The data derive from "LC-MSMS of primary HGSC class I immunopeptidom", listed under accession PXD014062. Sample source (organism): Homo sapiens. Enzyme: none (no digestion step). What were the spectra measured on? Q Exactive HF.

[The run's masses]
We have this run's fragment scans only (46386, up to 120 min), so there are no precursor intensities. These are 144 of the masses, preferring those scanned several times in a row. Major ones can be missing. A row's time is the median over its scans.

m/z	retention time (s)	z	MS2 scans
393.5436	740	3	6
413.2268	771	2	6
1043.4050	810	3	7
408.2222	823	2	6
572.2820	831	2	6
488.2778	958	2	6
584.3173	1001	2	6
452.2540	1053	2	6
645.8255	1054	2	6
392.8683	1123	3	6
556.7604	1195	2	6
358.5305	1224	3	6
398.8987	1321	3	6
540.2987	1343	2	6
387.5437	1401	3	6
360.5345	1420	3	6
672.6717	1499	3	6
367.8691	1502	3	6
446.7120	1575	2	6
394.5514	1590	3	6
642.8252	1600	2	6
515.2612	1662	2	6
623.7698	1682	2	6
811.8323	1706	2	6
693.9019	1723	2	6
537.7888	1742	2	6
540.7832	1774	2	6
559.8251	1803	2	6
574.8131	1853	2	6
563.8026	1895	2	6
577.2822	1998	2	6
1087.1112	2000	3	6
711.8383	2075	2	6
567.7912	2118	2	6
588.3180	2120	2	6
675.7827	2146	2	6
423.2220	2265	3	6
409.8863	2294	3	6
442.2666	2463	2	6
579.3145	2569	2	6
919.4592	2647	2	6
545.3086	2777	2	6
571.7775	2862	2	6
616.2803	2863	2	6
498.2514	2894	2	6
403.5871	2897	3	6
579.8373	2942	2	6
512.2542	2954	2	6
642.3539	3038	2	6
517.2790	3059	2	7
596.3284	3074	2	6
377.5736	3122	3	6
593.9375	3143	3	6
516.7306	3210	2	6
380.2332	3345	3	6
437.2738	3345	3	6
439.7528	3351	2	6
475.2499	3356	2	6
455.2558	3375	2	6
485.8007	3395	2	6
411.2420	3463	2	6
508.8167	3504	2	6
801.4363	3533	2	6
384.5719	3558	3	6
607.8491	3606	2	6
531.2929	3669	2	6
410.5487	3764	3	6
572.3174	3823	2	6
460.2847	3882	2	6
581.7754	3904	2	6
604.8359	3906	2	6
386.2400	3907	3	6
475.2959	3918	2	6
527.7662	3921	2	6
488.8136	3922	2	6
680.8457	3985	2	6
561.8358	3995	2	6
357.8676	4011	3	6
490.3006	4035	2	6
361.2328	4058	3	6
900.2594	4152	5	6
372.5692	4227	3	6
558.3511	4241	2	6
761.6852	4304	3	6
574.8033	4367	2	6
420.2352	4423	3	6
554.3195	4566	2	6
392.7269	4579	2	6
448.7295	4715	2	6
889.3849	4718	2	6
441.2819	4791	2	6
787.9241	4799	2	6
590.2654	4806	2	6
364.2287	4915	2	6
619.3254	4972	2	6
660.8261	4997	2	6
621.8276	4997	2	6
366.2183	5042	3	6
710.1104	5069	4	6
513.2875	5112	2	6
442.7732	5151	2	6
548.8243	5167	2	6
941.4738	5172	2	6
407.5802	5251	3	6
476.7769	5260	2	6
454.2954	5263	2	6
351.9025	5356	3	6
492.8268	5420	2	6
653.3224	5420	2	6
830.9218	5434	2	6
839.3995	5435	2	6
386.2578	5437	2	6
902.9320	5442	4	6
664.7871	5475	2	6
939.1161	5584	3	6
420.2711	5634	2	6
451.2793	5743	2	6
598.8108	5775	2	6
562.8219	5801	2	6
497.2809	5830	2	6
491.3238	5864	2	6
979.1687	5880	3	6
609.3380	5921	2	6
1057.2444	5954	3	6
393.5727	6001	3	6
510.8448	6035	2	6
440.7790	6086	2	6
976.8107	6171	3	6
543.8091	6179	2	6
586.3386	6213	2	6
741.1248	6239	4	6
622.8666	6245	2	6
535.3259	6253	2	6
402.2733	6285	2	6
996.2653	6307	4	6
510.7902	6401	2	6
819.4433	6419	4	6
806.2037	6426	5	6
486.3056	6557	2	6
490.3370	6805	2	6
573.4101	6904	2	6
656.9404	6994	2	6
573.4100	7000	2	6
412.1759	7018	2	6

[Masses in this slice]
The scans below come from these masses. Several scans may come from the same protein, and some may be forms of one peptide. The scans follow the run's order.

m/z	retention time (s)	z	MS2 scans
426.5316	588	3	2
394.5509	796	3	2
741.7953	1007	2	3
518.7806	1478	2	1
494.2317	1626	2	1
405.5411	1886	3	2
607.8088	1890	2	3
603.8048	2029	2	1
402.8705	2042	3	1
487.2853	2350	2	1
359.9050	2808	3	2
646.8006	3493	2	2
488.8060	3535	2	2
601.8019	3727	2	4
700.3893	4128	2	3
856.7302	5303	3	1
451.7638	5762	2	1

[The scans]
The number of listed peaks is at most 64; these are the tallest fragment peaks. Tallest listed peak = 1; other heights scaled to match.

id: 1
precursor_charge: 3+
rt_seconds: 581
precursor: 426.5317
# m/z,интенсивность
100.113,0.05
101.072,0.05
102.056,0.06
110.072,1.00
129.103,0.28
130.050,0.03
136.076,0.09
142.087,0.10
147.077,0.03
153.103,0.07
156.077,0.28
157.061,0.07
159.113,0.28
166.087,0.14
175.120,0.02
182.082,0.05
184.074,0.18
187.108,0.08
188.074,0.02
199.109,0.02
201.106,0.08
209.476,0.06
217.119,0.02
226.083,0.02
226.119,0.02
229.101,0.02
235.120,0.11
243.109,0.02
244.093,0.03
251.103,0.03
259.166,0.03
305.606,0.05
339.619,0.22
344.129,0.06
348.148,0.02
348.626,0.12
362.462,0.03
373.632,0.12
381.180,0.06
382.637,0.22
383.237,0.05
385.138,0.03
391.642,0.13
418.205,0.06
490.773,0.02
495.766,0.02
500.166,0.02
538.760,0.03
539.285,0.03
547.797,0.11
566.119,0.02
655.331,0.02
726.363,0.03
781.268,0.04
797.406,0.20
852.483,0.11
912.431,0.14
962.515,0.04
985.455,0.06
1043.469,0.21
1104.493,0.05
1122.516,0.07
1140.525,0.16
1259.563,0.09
Ranking:
#1 HPMDAAQRSQH - 99%
Protein: E3 ubiquitin-protein ligase makorin-1 (MKRN1, Q9UHC7) (or a close relative)
Fragment assignments: 156.077 (y1); 655.331 (y5); 726.363 (y6); 797.406 (y7); 912.431 (y8); 1043.469 (y9); 1140.525 (y10); 235.120 (b2); 1122.516 (b10); 348.148 (b3-H2O); 344.129 (int(PMD)); 101.072 (Q immonium); 110.072 (H immonium)

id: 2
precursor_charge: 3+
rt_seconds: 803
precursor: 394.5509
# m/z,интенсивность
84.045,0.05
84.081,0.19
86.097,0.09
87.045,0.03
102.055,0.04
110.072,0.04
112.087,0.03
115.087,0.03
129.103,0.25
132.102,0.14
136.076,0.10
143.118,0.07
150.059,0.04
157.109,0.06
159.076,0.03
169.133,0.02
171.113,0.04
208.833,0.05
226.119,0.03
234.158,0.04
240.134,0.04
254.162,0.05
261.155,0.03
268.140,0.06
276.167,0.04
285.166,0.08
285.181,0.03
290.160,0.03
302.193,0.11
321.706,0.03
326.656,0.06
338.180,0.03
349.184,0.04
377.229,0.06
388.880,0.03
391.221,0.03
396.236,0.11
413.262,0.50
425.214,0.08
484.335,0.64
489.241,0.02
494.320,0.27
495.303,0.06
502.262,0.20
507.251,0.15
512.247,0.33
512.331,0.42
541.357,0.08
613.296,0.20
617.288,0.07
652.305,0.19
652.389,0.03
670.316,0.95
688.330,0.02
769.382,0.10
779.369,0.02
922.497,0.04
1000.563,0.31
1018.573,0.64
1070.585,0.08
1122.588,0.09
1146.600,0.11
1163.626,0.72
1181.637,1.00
Ranking:
#1 RQKVGTSSRY - 99%
Protein: E3 ubiquitin-protein ligase makorin-1 (MKRN1, Q9UHC7)
Fragment assignments: 338.180 (y2); 425.214 (y3); 512.247 (y4); 613.296 (y5); 670.316 (y6); 769.382 (y7); 285.166 (b2); 413.262 (b3); 512.331 (b4); 285.181 (b5 2+); 1000.563 (b9); 652.305 (y6-H2O); 326.656 (y6-H2O 2+); 268.140 (b2-NH3); 396.236 (b3-NH3); 494.320 (b4-H2O); 495.303 (b4-NH3); 652.389 (b6-H2O); 484.335 (a4); 388.880 (p-NH3 3+); 1181.637 (p); 159.076 (int(GT)); 84.045 (Q-NH3 immonium); 84.081 (K-NH3 immonium); 112.087 (R-NH3 immonium); 136.076 (Y immonium)

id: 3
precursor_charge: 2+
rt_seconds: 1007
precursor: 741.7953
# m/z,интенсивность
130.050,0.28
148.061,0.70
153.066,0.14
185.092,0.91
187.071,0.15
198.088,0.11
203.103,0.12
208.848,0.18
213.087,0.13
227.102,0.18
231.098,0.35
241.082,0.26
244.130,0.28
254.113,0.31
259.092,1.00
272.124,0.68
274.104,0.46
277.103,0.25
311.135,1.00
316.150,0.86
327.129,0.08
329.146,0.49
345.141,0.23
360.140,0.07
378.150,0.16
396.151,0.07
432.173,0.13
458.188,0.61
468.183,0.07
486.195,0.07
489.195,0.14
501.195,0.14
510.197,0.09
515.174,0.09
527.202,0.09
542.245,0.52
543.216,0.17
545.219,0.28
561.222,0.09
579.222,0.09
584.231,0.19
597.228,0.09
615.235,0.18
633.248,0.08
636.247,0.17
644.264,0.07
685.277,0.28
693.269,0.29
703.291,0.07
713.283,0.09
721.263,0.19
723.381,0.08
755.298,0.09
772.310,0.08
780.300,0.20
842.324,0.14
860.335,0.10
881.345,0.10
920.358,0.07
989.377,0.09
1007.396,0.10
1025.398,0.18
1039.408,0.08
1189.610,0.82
Ranking:
#1 (ac)-AASGESGTSGGGGSTEE - 99%
Protein: DnaJ homolog subfamily C member 8 (DNAJC8, O75937)
Fragment assignments: 148.061 (y1); 277.103 (y2); 378.150 (y3); 579.222 (y6); 636.247 (y7); 693.269 (y8); 780.300 (y9); 881.345 (y10); 1025.398 (y12); 185.092 (b2); 272.124 (b3); 329.146 (b4); 458.188 (b5); 545.219 (b6); 703.291 (b8); 130.050 (y1-H2O); 259.092 (y2-H2O); 360.140 (y3-H2O); 920.358 (y11-H2O); 1007.396 (y12-H2O); 254.113 (b3-H2O); 311.135 (b4-H2O); 584.231 (b7-H2O); 685.277 (b8-H2O); 772.310 (b9-H2O); 244.130 (a3); 187.071 (int(GE)); 203.103 (int(TE-CO)); 213.087 (int(TE-H2O)); 231.098 (int(TE)); 274.104 (int(SGE)); 345.141 (int(ASGE))

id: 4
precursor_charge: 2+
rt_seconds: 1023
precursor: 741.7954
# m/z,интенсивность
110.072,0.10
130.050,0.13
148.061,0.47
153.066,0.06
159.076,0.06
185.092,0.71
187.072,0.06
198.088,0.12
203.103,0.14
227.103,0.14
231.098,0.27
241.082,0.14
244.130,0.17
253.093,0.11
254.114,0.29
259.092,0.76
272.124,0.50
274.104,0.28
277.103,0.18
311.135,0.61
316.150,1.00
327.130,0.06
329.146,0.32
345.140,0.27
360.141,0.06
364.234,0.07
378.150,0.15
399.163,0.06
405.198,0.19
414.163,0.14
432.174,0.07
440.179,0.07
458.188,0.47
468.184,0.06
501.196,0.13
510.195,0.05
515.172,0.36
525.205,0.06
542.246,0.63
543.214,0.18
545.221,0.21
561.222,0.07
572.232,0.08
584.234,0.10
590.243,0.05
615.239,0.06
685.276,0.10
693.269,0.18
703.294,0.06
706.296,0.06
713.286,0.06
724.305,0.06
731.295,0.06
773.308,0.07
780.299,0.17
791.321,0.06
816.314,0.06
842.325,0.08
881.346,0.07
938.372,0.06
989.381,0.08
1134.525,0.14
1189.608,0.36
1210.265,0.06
Same precursor as scan 3 and at about the same time. Shared peaks include scan 3's b6, b8, y1, y2, y3, y8, y9 and y10.
Ranking:
#1 (ac)-AASGESGTSGGGGSTEE - 99%
Protein: DnaJ homolog subfamily C member 8 (DNAJC8, O75937)
Fragment assignments: 148.061 (y1); 277.103 (y2); 378.150 (y3); 693.269 (y8); 780.299 (y9); 881.346 (y10); 938.372 (y11); 185.092 (b2); 272.124 (b3); 329.146 (b4); 458.188 (b5); 545.221 (b6); 703.294 (b8); 130.050 (y1-H2O); 259.092 (y2-H2O); 360.141 (y3-H2O); 254.114 (b3-H2O); 311.135 (b4-H2O); 440.179 (b5-H2O); 584.234 (b7-H2O); 685.276 (b8-H2O); 244.130 (a3); 159.076 (int(AS)); 187.072 (int(GE)); 203.103 (int(TE-CO)); 231.098 (int(TE)); 274.104 (int(SGE)); 345.140 (int(ASGE))

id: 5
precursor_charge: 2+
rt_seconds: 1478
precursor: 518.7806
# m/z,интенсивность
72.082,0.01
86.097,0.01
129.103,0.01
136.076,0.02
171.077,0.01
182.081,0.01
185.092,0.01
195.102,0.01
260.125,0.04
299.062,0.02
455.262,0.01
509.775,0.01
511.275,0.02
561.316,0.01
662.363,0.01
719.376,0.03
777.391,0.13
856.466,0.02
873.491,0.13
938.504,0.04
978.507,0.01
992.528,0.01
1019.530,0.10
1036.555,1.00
Ranking:
#1 RLTRPGSSY - 60%
Protein: DnaJ homolog subfamily C member 8 (DNAJC8, O75937), if the peptide is right
Fragment assignments: 182.081 (y1); 509.775 (p-H2O 2+); 1036.555 (p); 86.097 (L/I immonium); 136.076 (Y immonium)

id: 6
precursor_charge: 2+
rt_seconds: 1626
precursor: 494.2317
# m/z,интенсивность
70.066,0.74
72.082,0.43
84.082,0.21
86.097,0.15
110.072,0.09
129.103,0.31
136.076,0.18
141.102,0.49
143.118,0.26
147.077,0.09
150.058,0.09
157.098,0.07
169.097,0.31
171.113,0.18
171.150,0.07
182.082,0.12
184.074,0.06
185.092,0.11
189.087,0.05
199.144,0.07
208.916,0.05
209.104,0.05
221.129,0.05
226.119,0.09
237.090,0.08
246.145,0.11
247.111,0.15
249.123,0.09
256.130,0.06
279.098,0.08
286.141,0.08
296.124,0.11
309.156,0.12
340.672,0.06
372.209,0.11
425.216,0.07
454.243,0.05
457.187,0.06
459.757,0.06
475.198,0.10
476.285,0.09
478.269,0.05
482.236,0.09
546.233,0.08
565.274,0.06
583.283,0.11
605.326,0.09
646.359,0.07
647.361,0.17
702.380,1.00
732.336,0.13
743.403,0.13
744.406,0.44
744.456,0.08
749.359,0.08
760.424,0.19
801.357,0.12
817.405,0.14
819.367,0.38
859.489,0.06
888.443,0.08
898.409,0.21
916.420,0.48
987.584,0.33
Ranking:
#1 APSSVAHTSM - 99%
Protein: U5 small nuclear ribonucleoprotein TSSC4 (TSSC4, Q9Y5U2)
Fragment assignments: 150.058 (y1); 237.090 (y2); 475.198 (y4); 546.233 (y5); 732.336 (y7); 819.367 (y8); 916.420 (y9); 169.097 (b2); 256.130 (b3); 457.187 (y4-H2O); 801.357 (y8-H2O); 898.409 (y9-H2O); 141.102 (a2); 70.066 (P immonium); 72.082 (V immonium); 110.072 (H immonium)

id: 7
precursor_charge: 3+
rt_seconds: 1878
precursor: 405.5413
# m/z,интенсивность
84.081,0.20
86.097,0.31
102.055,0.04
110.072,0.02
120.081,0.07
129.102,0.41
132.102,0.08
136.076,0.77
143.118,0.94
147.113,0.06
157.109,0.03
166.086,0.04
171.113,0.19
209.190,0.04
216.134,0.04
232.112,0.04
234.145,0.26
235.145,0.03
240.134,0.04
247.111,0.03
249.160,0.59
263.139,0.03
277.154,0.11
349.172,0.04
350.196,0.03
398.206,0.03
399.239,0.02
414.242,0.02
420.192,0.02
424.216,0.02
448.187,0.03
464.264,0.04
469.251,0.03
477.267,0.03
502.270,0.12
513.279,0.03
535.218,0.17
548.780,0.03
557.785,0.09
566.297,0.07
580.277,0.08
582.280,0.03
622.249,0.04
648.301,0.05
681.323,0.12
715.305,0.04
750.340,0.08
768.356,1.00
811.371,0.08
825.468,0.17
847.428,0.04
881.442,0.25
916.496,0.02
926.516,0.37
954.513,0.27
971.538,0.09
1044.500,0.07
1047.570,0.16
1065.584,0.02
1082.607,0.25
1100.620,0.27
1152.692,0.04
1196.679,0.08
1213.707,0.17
Ranking:
#1 AVYLSTCKDSK - 99%
Protein: Tapasin (TAPBP, O15533)
Fragment assignments: 147.113 (y1); 234.145 (y2); 349.172 (y3); 477.267 (y4); 580.277 (y5); 681.323 (y6); 768.356 (y7); 881.442 (y8); 1044.500 (y9); 171.113 (b2); 129.102 (y1-H2O); 216.134 (y2-H2O); 166.086 (y3-H2O 2+); 750.340 (y7-H2O); 143.118 (a2); 232.112 (int(CK)); 235.145 (int(VY-CO)); 249.160 (int(YL-CO)); 263.139 (int(VY)); 277.154 (int(YL)); 420.192 (int(STCK)); 448.187 (int(TCKD)); 84.081 (K-NH3 immonium); 86.097 (L/I immonium); 136.076 (Y immonium)

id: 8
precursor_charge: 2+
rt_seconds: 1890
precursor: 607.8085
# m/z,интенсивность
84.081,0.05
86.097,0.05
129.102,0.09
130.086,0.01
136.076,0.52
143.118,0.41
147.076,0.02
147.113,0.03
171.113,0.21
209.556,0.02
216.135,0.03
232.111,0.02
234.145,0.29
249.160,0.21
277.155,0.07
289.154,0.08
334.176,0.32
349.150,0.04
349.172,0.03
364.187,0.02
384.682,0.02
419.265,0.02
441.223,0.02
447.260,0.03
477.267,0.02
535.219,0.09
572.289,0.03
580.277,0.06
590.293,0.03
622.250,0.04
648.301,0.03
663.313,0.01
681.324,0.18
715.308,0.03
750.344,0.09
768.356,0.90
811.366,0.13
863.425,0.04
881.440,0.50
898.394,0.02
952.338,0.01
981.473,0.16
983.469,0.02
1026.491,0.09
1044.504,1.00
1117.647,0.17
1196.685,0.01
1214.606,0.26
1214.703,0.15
The same neutral mass as scan 7, in a different charge state and at about the same time. Shared peaks include scan 7's y2, y3, y4, y5, y6, y7, y8 and y9.
Ranking:
#1 AVYLSTCKDSK - 99%
Protein: Tapasin (TAPBP, O15533)
Fragment assignments: 147.113 (y1); 234.145 (y2); 349.172 (y3); 477.267 (y4); 580.277 (y5); 681.324 (y6); 768.356 (y7); 384.682 (y7 2+); 881.440 (y8); 441.223 (y8 2+); 1044.504 (y9); 572.289 (y10 2+); 171.113 (b2); 334.176 (b3); 447.260 (b4); 981.473 (b9); 129.102 (y1-H2O); 130.086 (y1-NH3); 216.135 (y2-H2O); 663.313 (y6-H2O); 750.344 (y7-H2O); 863.425 (y8-H2O); 1026.491 (y9-H2O); 143.118 (a2); 419.265 (a4); 1214.606 (p); 232.111 (int(CK)); 249.160 (int(YL-CO)); 277.155 (int(YL)); 364.187 (int(YLS)); 84.081 (K-NH3 immonium); 86.097 (L/I immonium); 136.076 (Y immonium)

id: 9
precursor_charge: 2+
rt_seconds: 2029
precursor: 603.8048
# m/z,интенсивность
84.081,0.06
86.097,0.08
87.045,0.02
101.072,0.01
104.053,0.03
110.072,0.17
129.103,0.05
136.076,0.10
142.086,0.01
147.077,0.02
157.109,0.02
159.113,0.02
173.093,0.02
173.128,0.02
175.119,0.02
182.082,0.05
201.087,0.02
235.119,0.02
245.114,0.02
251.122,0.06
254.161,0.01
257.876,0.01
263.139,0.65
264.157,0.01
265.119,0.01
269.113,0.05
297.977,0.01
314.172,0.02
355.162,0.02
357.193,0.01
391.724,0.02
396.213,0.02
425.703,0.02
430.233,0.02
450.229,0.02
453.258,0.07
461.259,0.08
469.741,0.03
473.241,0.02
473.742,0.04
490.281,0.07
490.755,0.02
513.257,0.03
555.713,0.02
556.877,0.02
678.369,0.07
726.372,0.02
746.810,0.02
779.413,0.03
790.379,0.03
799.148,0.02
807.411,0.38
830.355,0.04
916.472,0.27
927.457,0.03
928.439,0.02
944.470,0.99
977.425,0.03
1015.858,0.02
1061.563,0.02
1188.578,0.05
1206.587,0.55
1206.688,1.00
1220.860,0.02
Ranking:
#1 RPAQPQEHPF - 99%
Protein: Protein transport protein Sec23B (SEC23B, Q15437)
Fragment assignments: 263.139 (y2); 254.161 (b2); 453.258 (b4); 678.369 (b6); 807.411 (b7); 944.470 (b8); 790.379 (b7-NH3); 779.413 (a7); 916.472 (a8); 235.119 (int(HP)); 355.162 (int(PQE)); 101.072 (Q immonium); 110.072 (H immonium)

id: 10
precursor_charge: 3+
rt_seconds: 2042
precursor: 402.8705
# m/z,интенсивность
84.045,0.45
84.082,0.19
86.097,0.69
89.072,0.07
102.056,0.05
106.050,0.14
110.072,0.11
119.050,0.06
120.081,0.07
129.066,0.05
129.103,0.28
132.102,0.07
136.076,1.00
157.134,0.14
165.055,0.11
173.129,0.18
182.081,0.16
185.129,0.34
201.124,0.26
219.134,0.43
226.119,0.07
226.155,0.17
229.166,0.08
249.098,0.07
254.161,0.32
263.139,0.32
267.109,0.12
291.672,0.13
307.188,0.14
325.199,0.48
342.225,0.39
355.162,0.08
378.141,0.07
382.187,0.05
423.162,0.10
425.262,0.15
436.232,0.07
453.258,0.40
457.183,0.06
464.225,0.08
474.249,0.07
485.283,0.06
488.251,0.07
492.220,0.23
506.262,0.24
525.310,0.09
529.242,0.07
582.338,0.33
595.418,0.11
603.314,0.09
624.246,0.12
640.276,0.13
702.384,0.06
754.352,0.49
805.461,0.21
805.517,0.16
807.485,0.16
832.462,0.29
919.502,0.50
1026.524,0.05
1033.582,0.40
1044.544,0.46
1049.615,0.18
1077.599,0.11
The same neutral mass as scan 9, at another charge and at about the same time. The peaks in common include scan 9's b2, b4 and y2.
Ranking:
#1 RPAQPQEHPF - 99%
Protein: Protein transport protein Sec23B (SEC23B, Q15437)
Fragment assignments: 263.139 (y2); 529.242 (y4); 754.352 (y6); 254.161 (b2); 325.199 (b3); 453.258 (b4); 382.187 (y3-H2O); 640.276 (y5-NH3); 307.188 (b3-H2O); 436.232 (b4-NH3); 464.225 (b8-NH3 2+); 425.262 (a4); 355.162 (int(PQE)); 492.220 (int(PQEH)); 84.045 (E-H2O immonium); 102.056 (E immonium); 110.072 (H immonium); 120.081 (F immonium)

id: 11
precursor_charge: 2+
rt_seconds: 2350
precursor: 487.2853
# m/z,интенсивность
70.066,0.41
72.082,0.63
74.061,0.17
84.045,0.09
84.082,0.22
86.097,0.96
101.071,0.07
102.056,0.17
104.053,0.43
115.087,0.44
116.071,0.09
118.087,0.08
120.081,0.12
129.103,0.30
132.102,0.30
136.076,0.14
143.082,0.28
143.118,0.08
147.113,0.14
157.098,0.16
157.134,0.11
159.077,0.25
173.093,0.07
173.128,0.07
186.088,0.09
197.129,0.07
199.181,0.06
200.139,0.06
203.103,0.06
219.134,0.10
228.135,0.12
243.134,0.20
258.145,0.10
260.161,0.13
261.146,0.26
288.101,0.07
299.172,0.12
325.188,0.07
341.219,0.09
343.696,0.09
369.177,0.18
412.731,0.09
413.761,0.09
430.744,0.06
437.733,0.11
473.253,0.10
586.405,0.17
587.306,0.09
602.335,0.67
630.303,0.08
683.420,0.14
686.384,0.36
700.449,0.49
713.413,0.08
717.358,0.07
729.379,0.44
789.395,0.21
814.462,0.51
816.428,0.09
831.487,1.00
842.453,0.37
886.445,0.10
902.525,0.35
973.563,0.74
Ranking:
#1 AAMNGRKIL - 99%
Protein: Nucleolysin TIAR (TIAL1, Q01085)
Fragment assignments: 132.102 (y1); 586.405 (y5); 700.449 (y6); 831.487 (y7); 902.525 (y8); 143.082 (b2); 729.379 (b7); 683.420 (y6-NH3); 814.462 (y7-NH3); 412.731 (b8-H2O 2+); 115.087 (a2); 973.563 (p); 84.082 (K-NH3 immonium); 86.097 (L/I immonium); 104.053 (M immonium)

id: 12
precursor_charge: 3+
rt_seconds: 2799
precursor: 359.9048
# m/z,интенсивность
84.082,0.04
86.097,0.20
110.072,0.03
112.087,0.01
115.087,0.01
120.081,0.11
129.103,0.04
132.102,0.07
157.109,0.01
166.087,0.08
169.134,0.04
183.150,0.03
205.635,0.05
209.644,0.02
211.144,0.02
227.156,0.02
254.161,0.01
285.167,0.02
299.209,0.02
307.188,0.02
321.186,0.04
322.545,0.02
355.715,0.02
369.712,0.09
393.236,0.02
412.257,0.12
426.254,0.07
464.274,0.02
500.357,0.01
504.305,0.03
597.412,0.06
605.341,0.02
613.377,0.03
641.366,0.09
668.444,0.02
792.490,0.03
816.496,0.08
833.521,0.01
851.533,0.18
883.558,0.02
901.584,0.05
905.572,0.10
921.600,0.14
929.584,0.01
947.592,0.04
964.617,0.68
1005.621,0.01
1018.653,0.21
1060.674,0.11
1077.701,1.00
Ranking:
#1 RPRAPVRLL - 99%
Protein: Maestro heat-like repeat-containing protein family member 6 (MROH6, A6NGR9)
Fragment assignments: 132.102 (y1); 500.357 (y4); 597.412 (y5); 299.209 (y5 2+); 668.444 (y6); 921.600 (y8); 254.161 (b2); 205.635 (b3 2+); 833.521 (b7); 393.236 (b3-NH3); 464.274 (b4-NH3); 816.496 (b7-NH3); 929.584 (b8-NH3); 1077.701 (p); 86.097 (L/I immonium); 112.087 (R-NH3 immonium)

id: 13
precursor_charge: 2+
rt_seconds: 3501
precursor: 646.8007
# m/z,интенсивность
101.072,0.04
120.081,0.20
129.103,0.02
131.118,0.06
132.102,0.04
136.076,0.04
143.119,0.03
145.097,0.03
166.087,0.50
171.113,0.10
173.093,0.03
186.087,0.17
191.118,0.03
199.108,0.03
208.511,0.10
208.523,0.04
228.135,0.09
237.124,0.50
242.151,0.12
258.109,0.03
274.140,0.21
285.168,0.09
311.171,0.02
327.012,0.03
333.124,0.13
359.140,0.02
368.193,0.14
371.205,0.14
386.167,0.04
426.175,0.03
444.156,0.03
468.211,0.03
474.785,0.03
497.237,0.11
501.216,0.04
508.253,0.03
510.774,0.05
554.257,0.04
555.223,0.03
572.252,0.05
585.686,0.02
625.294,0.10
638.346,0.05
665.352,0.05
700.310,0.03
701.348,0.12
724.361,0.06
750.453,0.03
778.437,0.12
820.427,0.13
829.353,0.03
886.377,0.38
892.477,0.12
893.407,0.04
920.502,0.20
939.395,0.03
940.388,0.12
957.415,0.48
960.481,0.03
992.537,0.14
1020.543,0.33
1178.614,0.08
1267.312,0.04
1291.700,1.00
Ranking:
#1 GQM(ox)PAAQEGAVAF - 99%
Protein: Tapasin (TAPBP, O15533)
Fragment assignments: 166.087 (y1); 237.124 (y2); 960.481 (y10); 186.087 (b2); 333.124 (b3); 501.216 (b5); 572.252 (b6); 700.310 (b7); 829.353 (b8); 886.377 (b9); 957.415 (b10); 508.253 (b6-CH4SO); 555.223 (b6-NH3); 939.395 (b10-H2O); 940.388 (b10-NH3); 228.135 (int(GAV)); 242.151 (int(AVA)); 258.109 (int(EGA)); 368.193 (int(PAAQ)); 386.167 (int(AQEG)); 497.237 (int(PAAQE)); 554.257 (int(PAAQEG)); 101.072 (Q immonium); 120.081 (F immonium)

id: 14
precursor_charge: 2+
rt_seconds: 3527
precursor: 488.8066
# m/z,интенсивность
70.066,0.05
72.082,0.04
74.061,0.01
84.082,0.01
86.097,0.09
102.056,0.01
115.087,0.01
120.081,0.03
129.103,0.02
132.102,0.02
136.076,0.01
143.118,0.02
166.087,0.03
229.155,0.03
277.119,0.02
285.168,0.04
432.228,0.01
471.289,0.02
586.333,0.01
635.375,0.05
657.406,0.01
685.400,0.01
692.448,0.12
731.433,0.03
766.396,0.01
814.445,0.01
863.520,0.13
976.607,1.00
Ranking:
#1 GARPPRLPL - 99%
Protein: E3 ubiquitin-protein ligase RNF115 (RNF115, Q9Y4L5)
Fragment assignments: 132.102 (y1); 229.155 (y2); 692.448 (y6); 285.168 (b3); 635.375 (b6); 731.433 (b7-NH3); 976.607 (p); 70.066 (P immonium); 86.097 (L/I immonium)

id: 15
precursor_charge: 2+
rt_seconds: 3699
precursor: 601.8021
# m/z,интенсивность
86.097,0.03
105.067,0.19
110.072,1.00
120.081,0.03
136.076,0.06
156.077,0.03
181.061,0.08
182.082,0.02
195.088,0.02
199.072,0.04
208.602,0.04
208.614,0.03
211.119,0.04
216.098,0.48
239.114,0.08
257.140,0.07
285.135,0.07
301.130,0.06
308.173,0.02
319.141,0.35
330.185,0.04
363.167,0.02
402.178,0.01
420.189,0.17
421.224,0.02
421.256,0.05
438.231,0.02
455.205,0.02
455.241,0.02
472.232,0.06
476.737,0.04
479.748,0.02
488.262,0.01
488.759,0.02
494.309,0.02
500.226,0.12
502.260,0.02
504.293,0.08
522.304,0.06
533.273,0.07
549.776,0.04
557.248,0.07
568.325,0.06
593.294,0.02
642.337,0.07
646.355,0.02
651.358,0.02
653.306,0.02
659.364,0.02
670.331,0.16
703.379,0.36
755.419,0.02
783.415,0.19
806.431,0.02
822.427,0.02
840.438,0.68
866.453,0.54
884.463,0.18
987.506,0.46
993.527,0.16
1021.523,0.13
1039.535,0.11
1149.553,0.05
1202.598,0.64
Ranking:
#1 SQFHGLITHY - 99%
Protein: Kinesin-associated protein 3 (KIFAP3, Q92845)
Fragment assignments: 182.082 (y1); 319.141 (y2); 420.189 (y3); 533.273 (y4); 646.355 (y5); 703.379 (y6); 840.438 (y7); 987.506 (y8); 216.098 (b2); 363.167 (b3); 500.226 (b4); 557.248 (b5); 670.331 (b6); 783.415 (b7); 884.463 (b8); 1021.523 (b9); 301.130 (y2-H2O); 402.178 (y3-H2O); 822.427 (y7-H2O); 549.776 (y9-NH3 2+); 199.072 (b2-NH3); 653.306 (b6-NH3); 866.453 (b8-H2O); 502.260 (b9-H2O 2+); 472.232 (a4); 642.337 (a6); 755.419 (a7); 993.527 (a9); 593.294 (p-NH3 2+); 1202.598 (p); 195.088 (int(HG)); 211.119 (int(TH-CO)); 239.114 (int(TH)); 257.140 (int(FH-CO)); 285.135 (int(FH)); 308.173 (int(HGL)); 421.256 (int(HGLI)); 455.241 (int(FHGL)); 86.097 (L/I immonium); 110.072 (H immonium); 120.081 (F immonium); 136.076 (Y immonium)

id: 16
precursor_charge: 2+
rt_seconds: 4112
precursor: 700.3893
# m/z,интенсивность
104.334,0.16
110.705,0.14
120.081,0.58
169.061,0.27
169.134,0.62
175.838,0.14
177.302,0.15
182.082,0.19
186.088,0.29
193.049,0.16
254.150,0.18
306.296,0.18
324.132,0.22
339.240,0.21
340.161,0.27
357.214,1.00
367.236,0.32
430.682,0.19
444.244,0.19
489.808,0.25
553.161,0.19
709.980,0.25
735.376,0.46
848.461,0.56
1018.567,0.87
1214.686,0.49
Ranking:
#1 GQPVGILGRPATAY - 90%
Protein: Kinesin-associated protein 3 (KIFAP3, Q92845)
Fragment assignments: 182.082 (y1); 735.376 (y7); 848.461 (y8); 1018.567 (y10); 1214.686 (y12); 186.088 (b2); 169.061 (b2-NH3); 254.150 (int(PVG)); 367.236 (int(PVGI))

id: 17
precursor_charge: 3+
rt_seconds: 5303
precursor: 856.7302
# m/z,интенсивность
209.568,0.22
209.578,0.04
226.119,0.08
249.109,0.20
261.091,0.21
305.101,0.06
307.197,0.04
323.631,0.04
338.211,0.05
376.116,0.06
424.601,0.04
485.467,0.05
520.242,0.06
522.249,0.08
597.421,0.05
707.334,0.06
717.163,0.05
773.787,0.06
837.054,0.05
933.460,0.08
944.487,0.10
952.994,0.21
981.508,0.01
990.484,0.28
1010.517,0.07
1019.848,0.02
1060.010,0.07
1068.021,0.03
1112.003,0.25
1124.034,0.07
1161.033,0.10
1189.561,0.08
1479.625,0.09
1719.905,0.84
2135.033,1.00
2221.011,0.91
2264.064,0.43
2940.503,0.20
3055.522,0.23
Ranking:
#1 (ac)-MMEDDGQPRTLYVGNLSRDVTE - 90%
Protein: Nucleolysin TIAR (TIAL1, Q01085)
Fragment assignments: 249.109 (y2); 933.460 (y8); 990.484 (y9); 1719.905 (y15); 952.994 (y17 2+); 1010.517 (y18 2+); 2135.033 (y19); 1068.021 (y19 2+); 2264.064 (y20); 305.101 (b2); 1479.625 (b12); 2221.011 (b19); 944.487 (y17-NH3 2+); 1124.034 (y20-NH3 2+); 1189.561 (y21-NH3 2+); 226.119 (int(QP)); 261.091 (int(ME)); 376.116 (int(MED))

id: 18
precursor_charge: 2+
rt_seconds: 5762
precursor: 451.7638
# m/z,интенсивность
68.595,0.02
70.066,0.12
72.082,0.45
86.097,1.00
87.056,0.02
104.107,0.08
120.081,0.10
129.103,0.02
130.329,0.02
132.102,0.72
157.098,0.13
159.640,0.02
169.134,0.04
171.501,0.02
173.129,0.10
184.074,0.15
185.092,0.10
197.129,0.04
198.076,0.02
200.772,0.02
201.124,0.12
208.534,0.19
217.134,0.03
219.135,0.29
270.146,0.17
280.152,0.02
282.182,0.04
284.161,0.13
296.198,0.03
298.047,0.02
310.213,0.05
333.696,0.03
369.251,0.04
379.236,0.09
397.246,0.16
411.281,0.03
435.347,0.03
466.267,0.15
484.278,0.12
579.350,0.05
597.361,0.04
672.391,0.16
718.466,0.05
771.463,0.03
Ranking:
#1 SPVLSLSSL - 99%
Protein: Tapasin (TAPBP, O15533)
Fragment assignments: 132.102 (y1); 219.135 (y2); 185.092 (b2); 284.161 (b3); 397.246 (b4); 484.278 (b5); 597.361 (b6); 201.124 (y2-H2O); 379.236 (b4-H2O); 466.267 (b5-H2O); 579.350 (b6-H2O); 157.098 (a2); 369.251 (a4); 169.134 (int(PV-CO)); 197.129 (int(PV)); 310.213 (int(PVL)); 70.066 (P immonium); 72.082 (V immonium); 86.097 (L/I immonium)

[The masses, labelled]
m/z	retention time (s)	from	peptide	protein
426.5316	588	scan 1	HPMDAAQRSQH	MKRN1 (or a close relative)
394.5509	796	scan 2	RQKVGTSSRY	MKRN1
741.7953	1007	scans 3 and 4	(ac)-AASGESGTSGGGGSTEE	DNAJC8
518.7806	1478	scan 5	RLTRPGSSY (uncertain)	DNAJC8, if the peptide is right
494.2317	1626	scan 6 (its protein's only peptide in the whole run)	APSSVAHTSM	TSSC4 (rests on one peptide)
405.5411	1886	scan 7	AVYLSTCKDSK	TAPBP
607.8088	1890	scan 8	AVYLSTCKDSK	TAPBP
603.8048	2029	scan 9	RPAQPQEHPF	SEC23B
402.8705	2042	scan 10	RPAQPQEHPF	SEC23B
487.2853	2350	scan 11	AAMNGRKIL	TIAL1
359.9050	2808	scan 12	RPRAPVRLL	MROH6
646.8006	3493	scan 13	GQM(ox)PAAQEGAVAF	TAPBP
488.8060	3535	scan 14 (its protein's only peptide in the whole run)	GARPPRLPL	RNF115 (rests on one peptide)
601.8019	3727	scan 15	SQFHGLITHY	KIFAP3
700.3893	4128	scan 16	GQPVGILGRPATAY	KIFAP3
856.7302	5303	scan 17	(ac)-MMEDDGQPRTLYVGNLSRDVTE	TIAL1
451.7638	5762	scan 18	SPVLSLSSL	TAPBP

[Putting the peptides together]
- Scans 1 and 2: 2 peptides of E3 ubiquitin-protein ligase makorin-1 (MKRN1, Q9UHC7). These scans cover residues 245-255 and 402-411 of its 482 residues. 1 of the peptides could also come from a close relative.
- Scans 7, 8, 13 and 18: 3 peptides of Tapasin (TAPBP, O15533). These scans cover residues 130-138, 226-238 and 434-444 of its 448 residues.
- Scans 11 and 17: 2 peptides of Nucleolysin TIAR (TIAL1, Q01085). These scans cover residues 1-22 and 66-74 of its 375 residues.
- Scans 15 and 16: 2 peptides of Kinesin-associated protein 3 (KIFAP3, Q92845). These scans cover residues 208-217 and 765-778 of its 792 residues.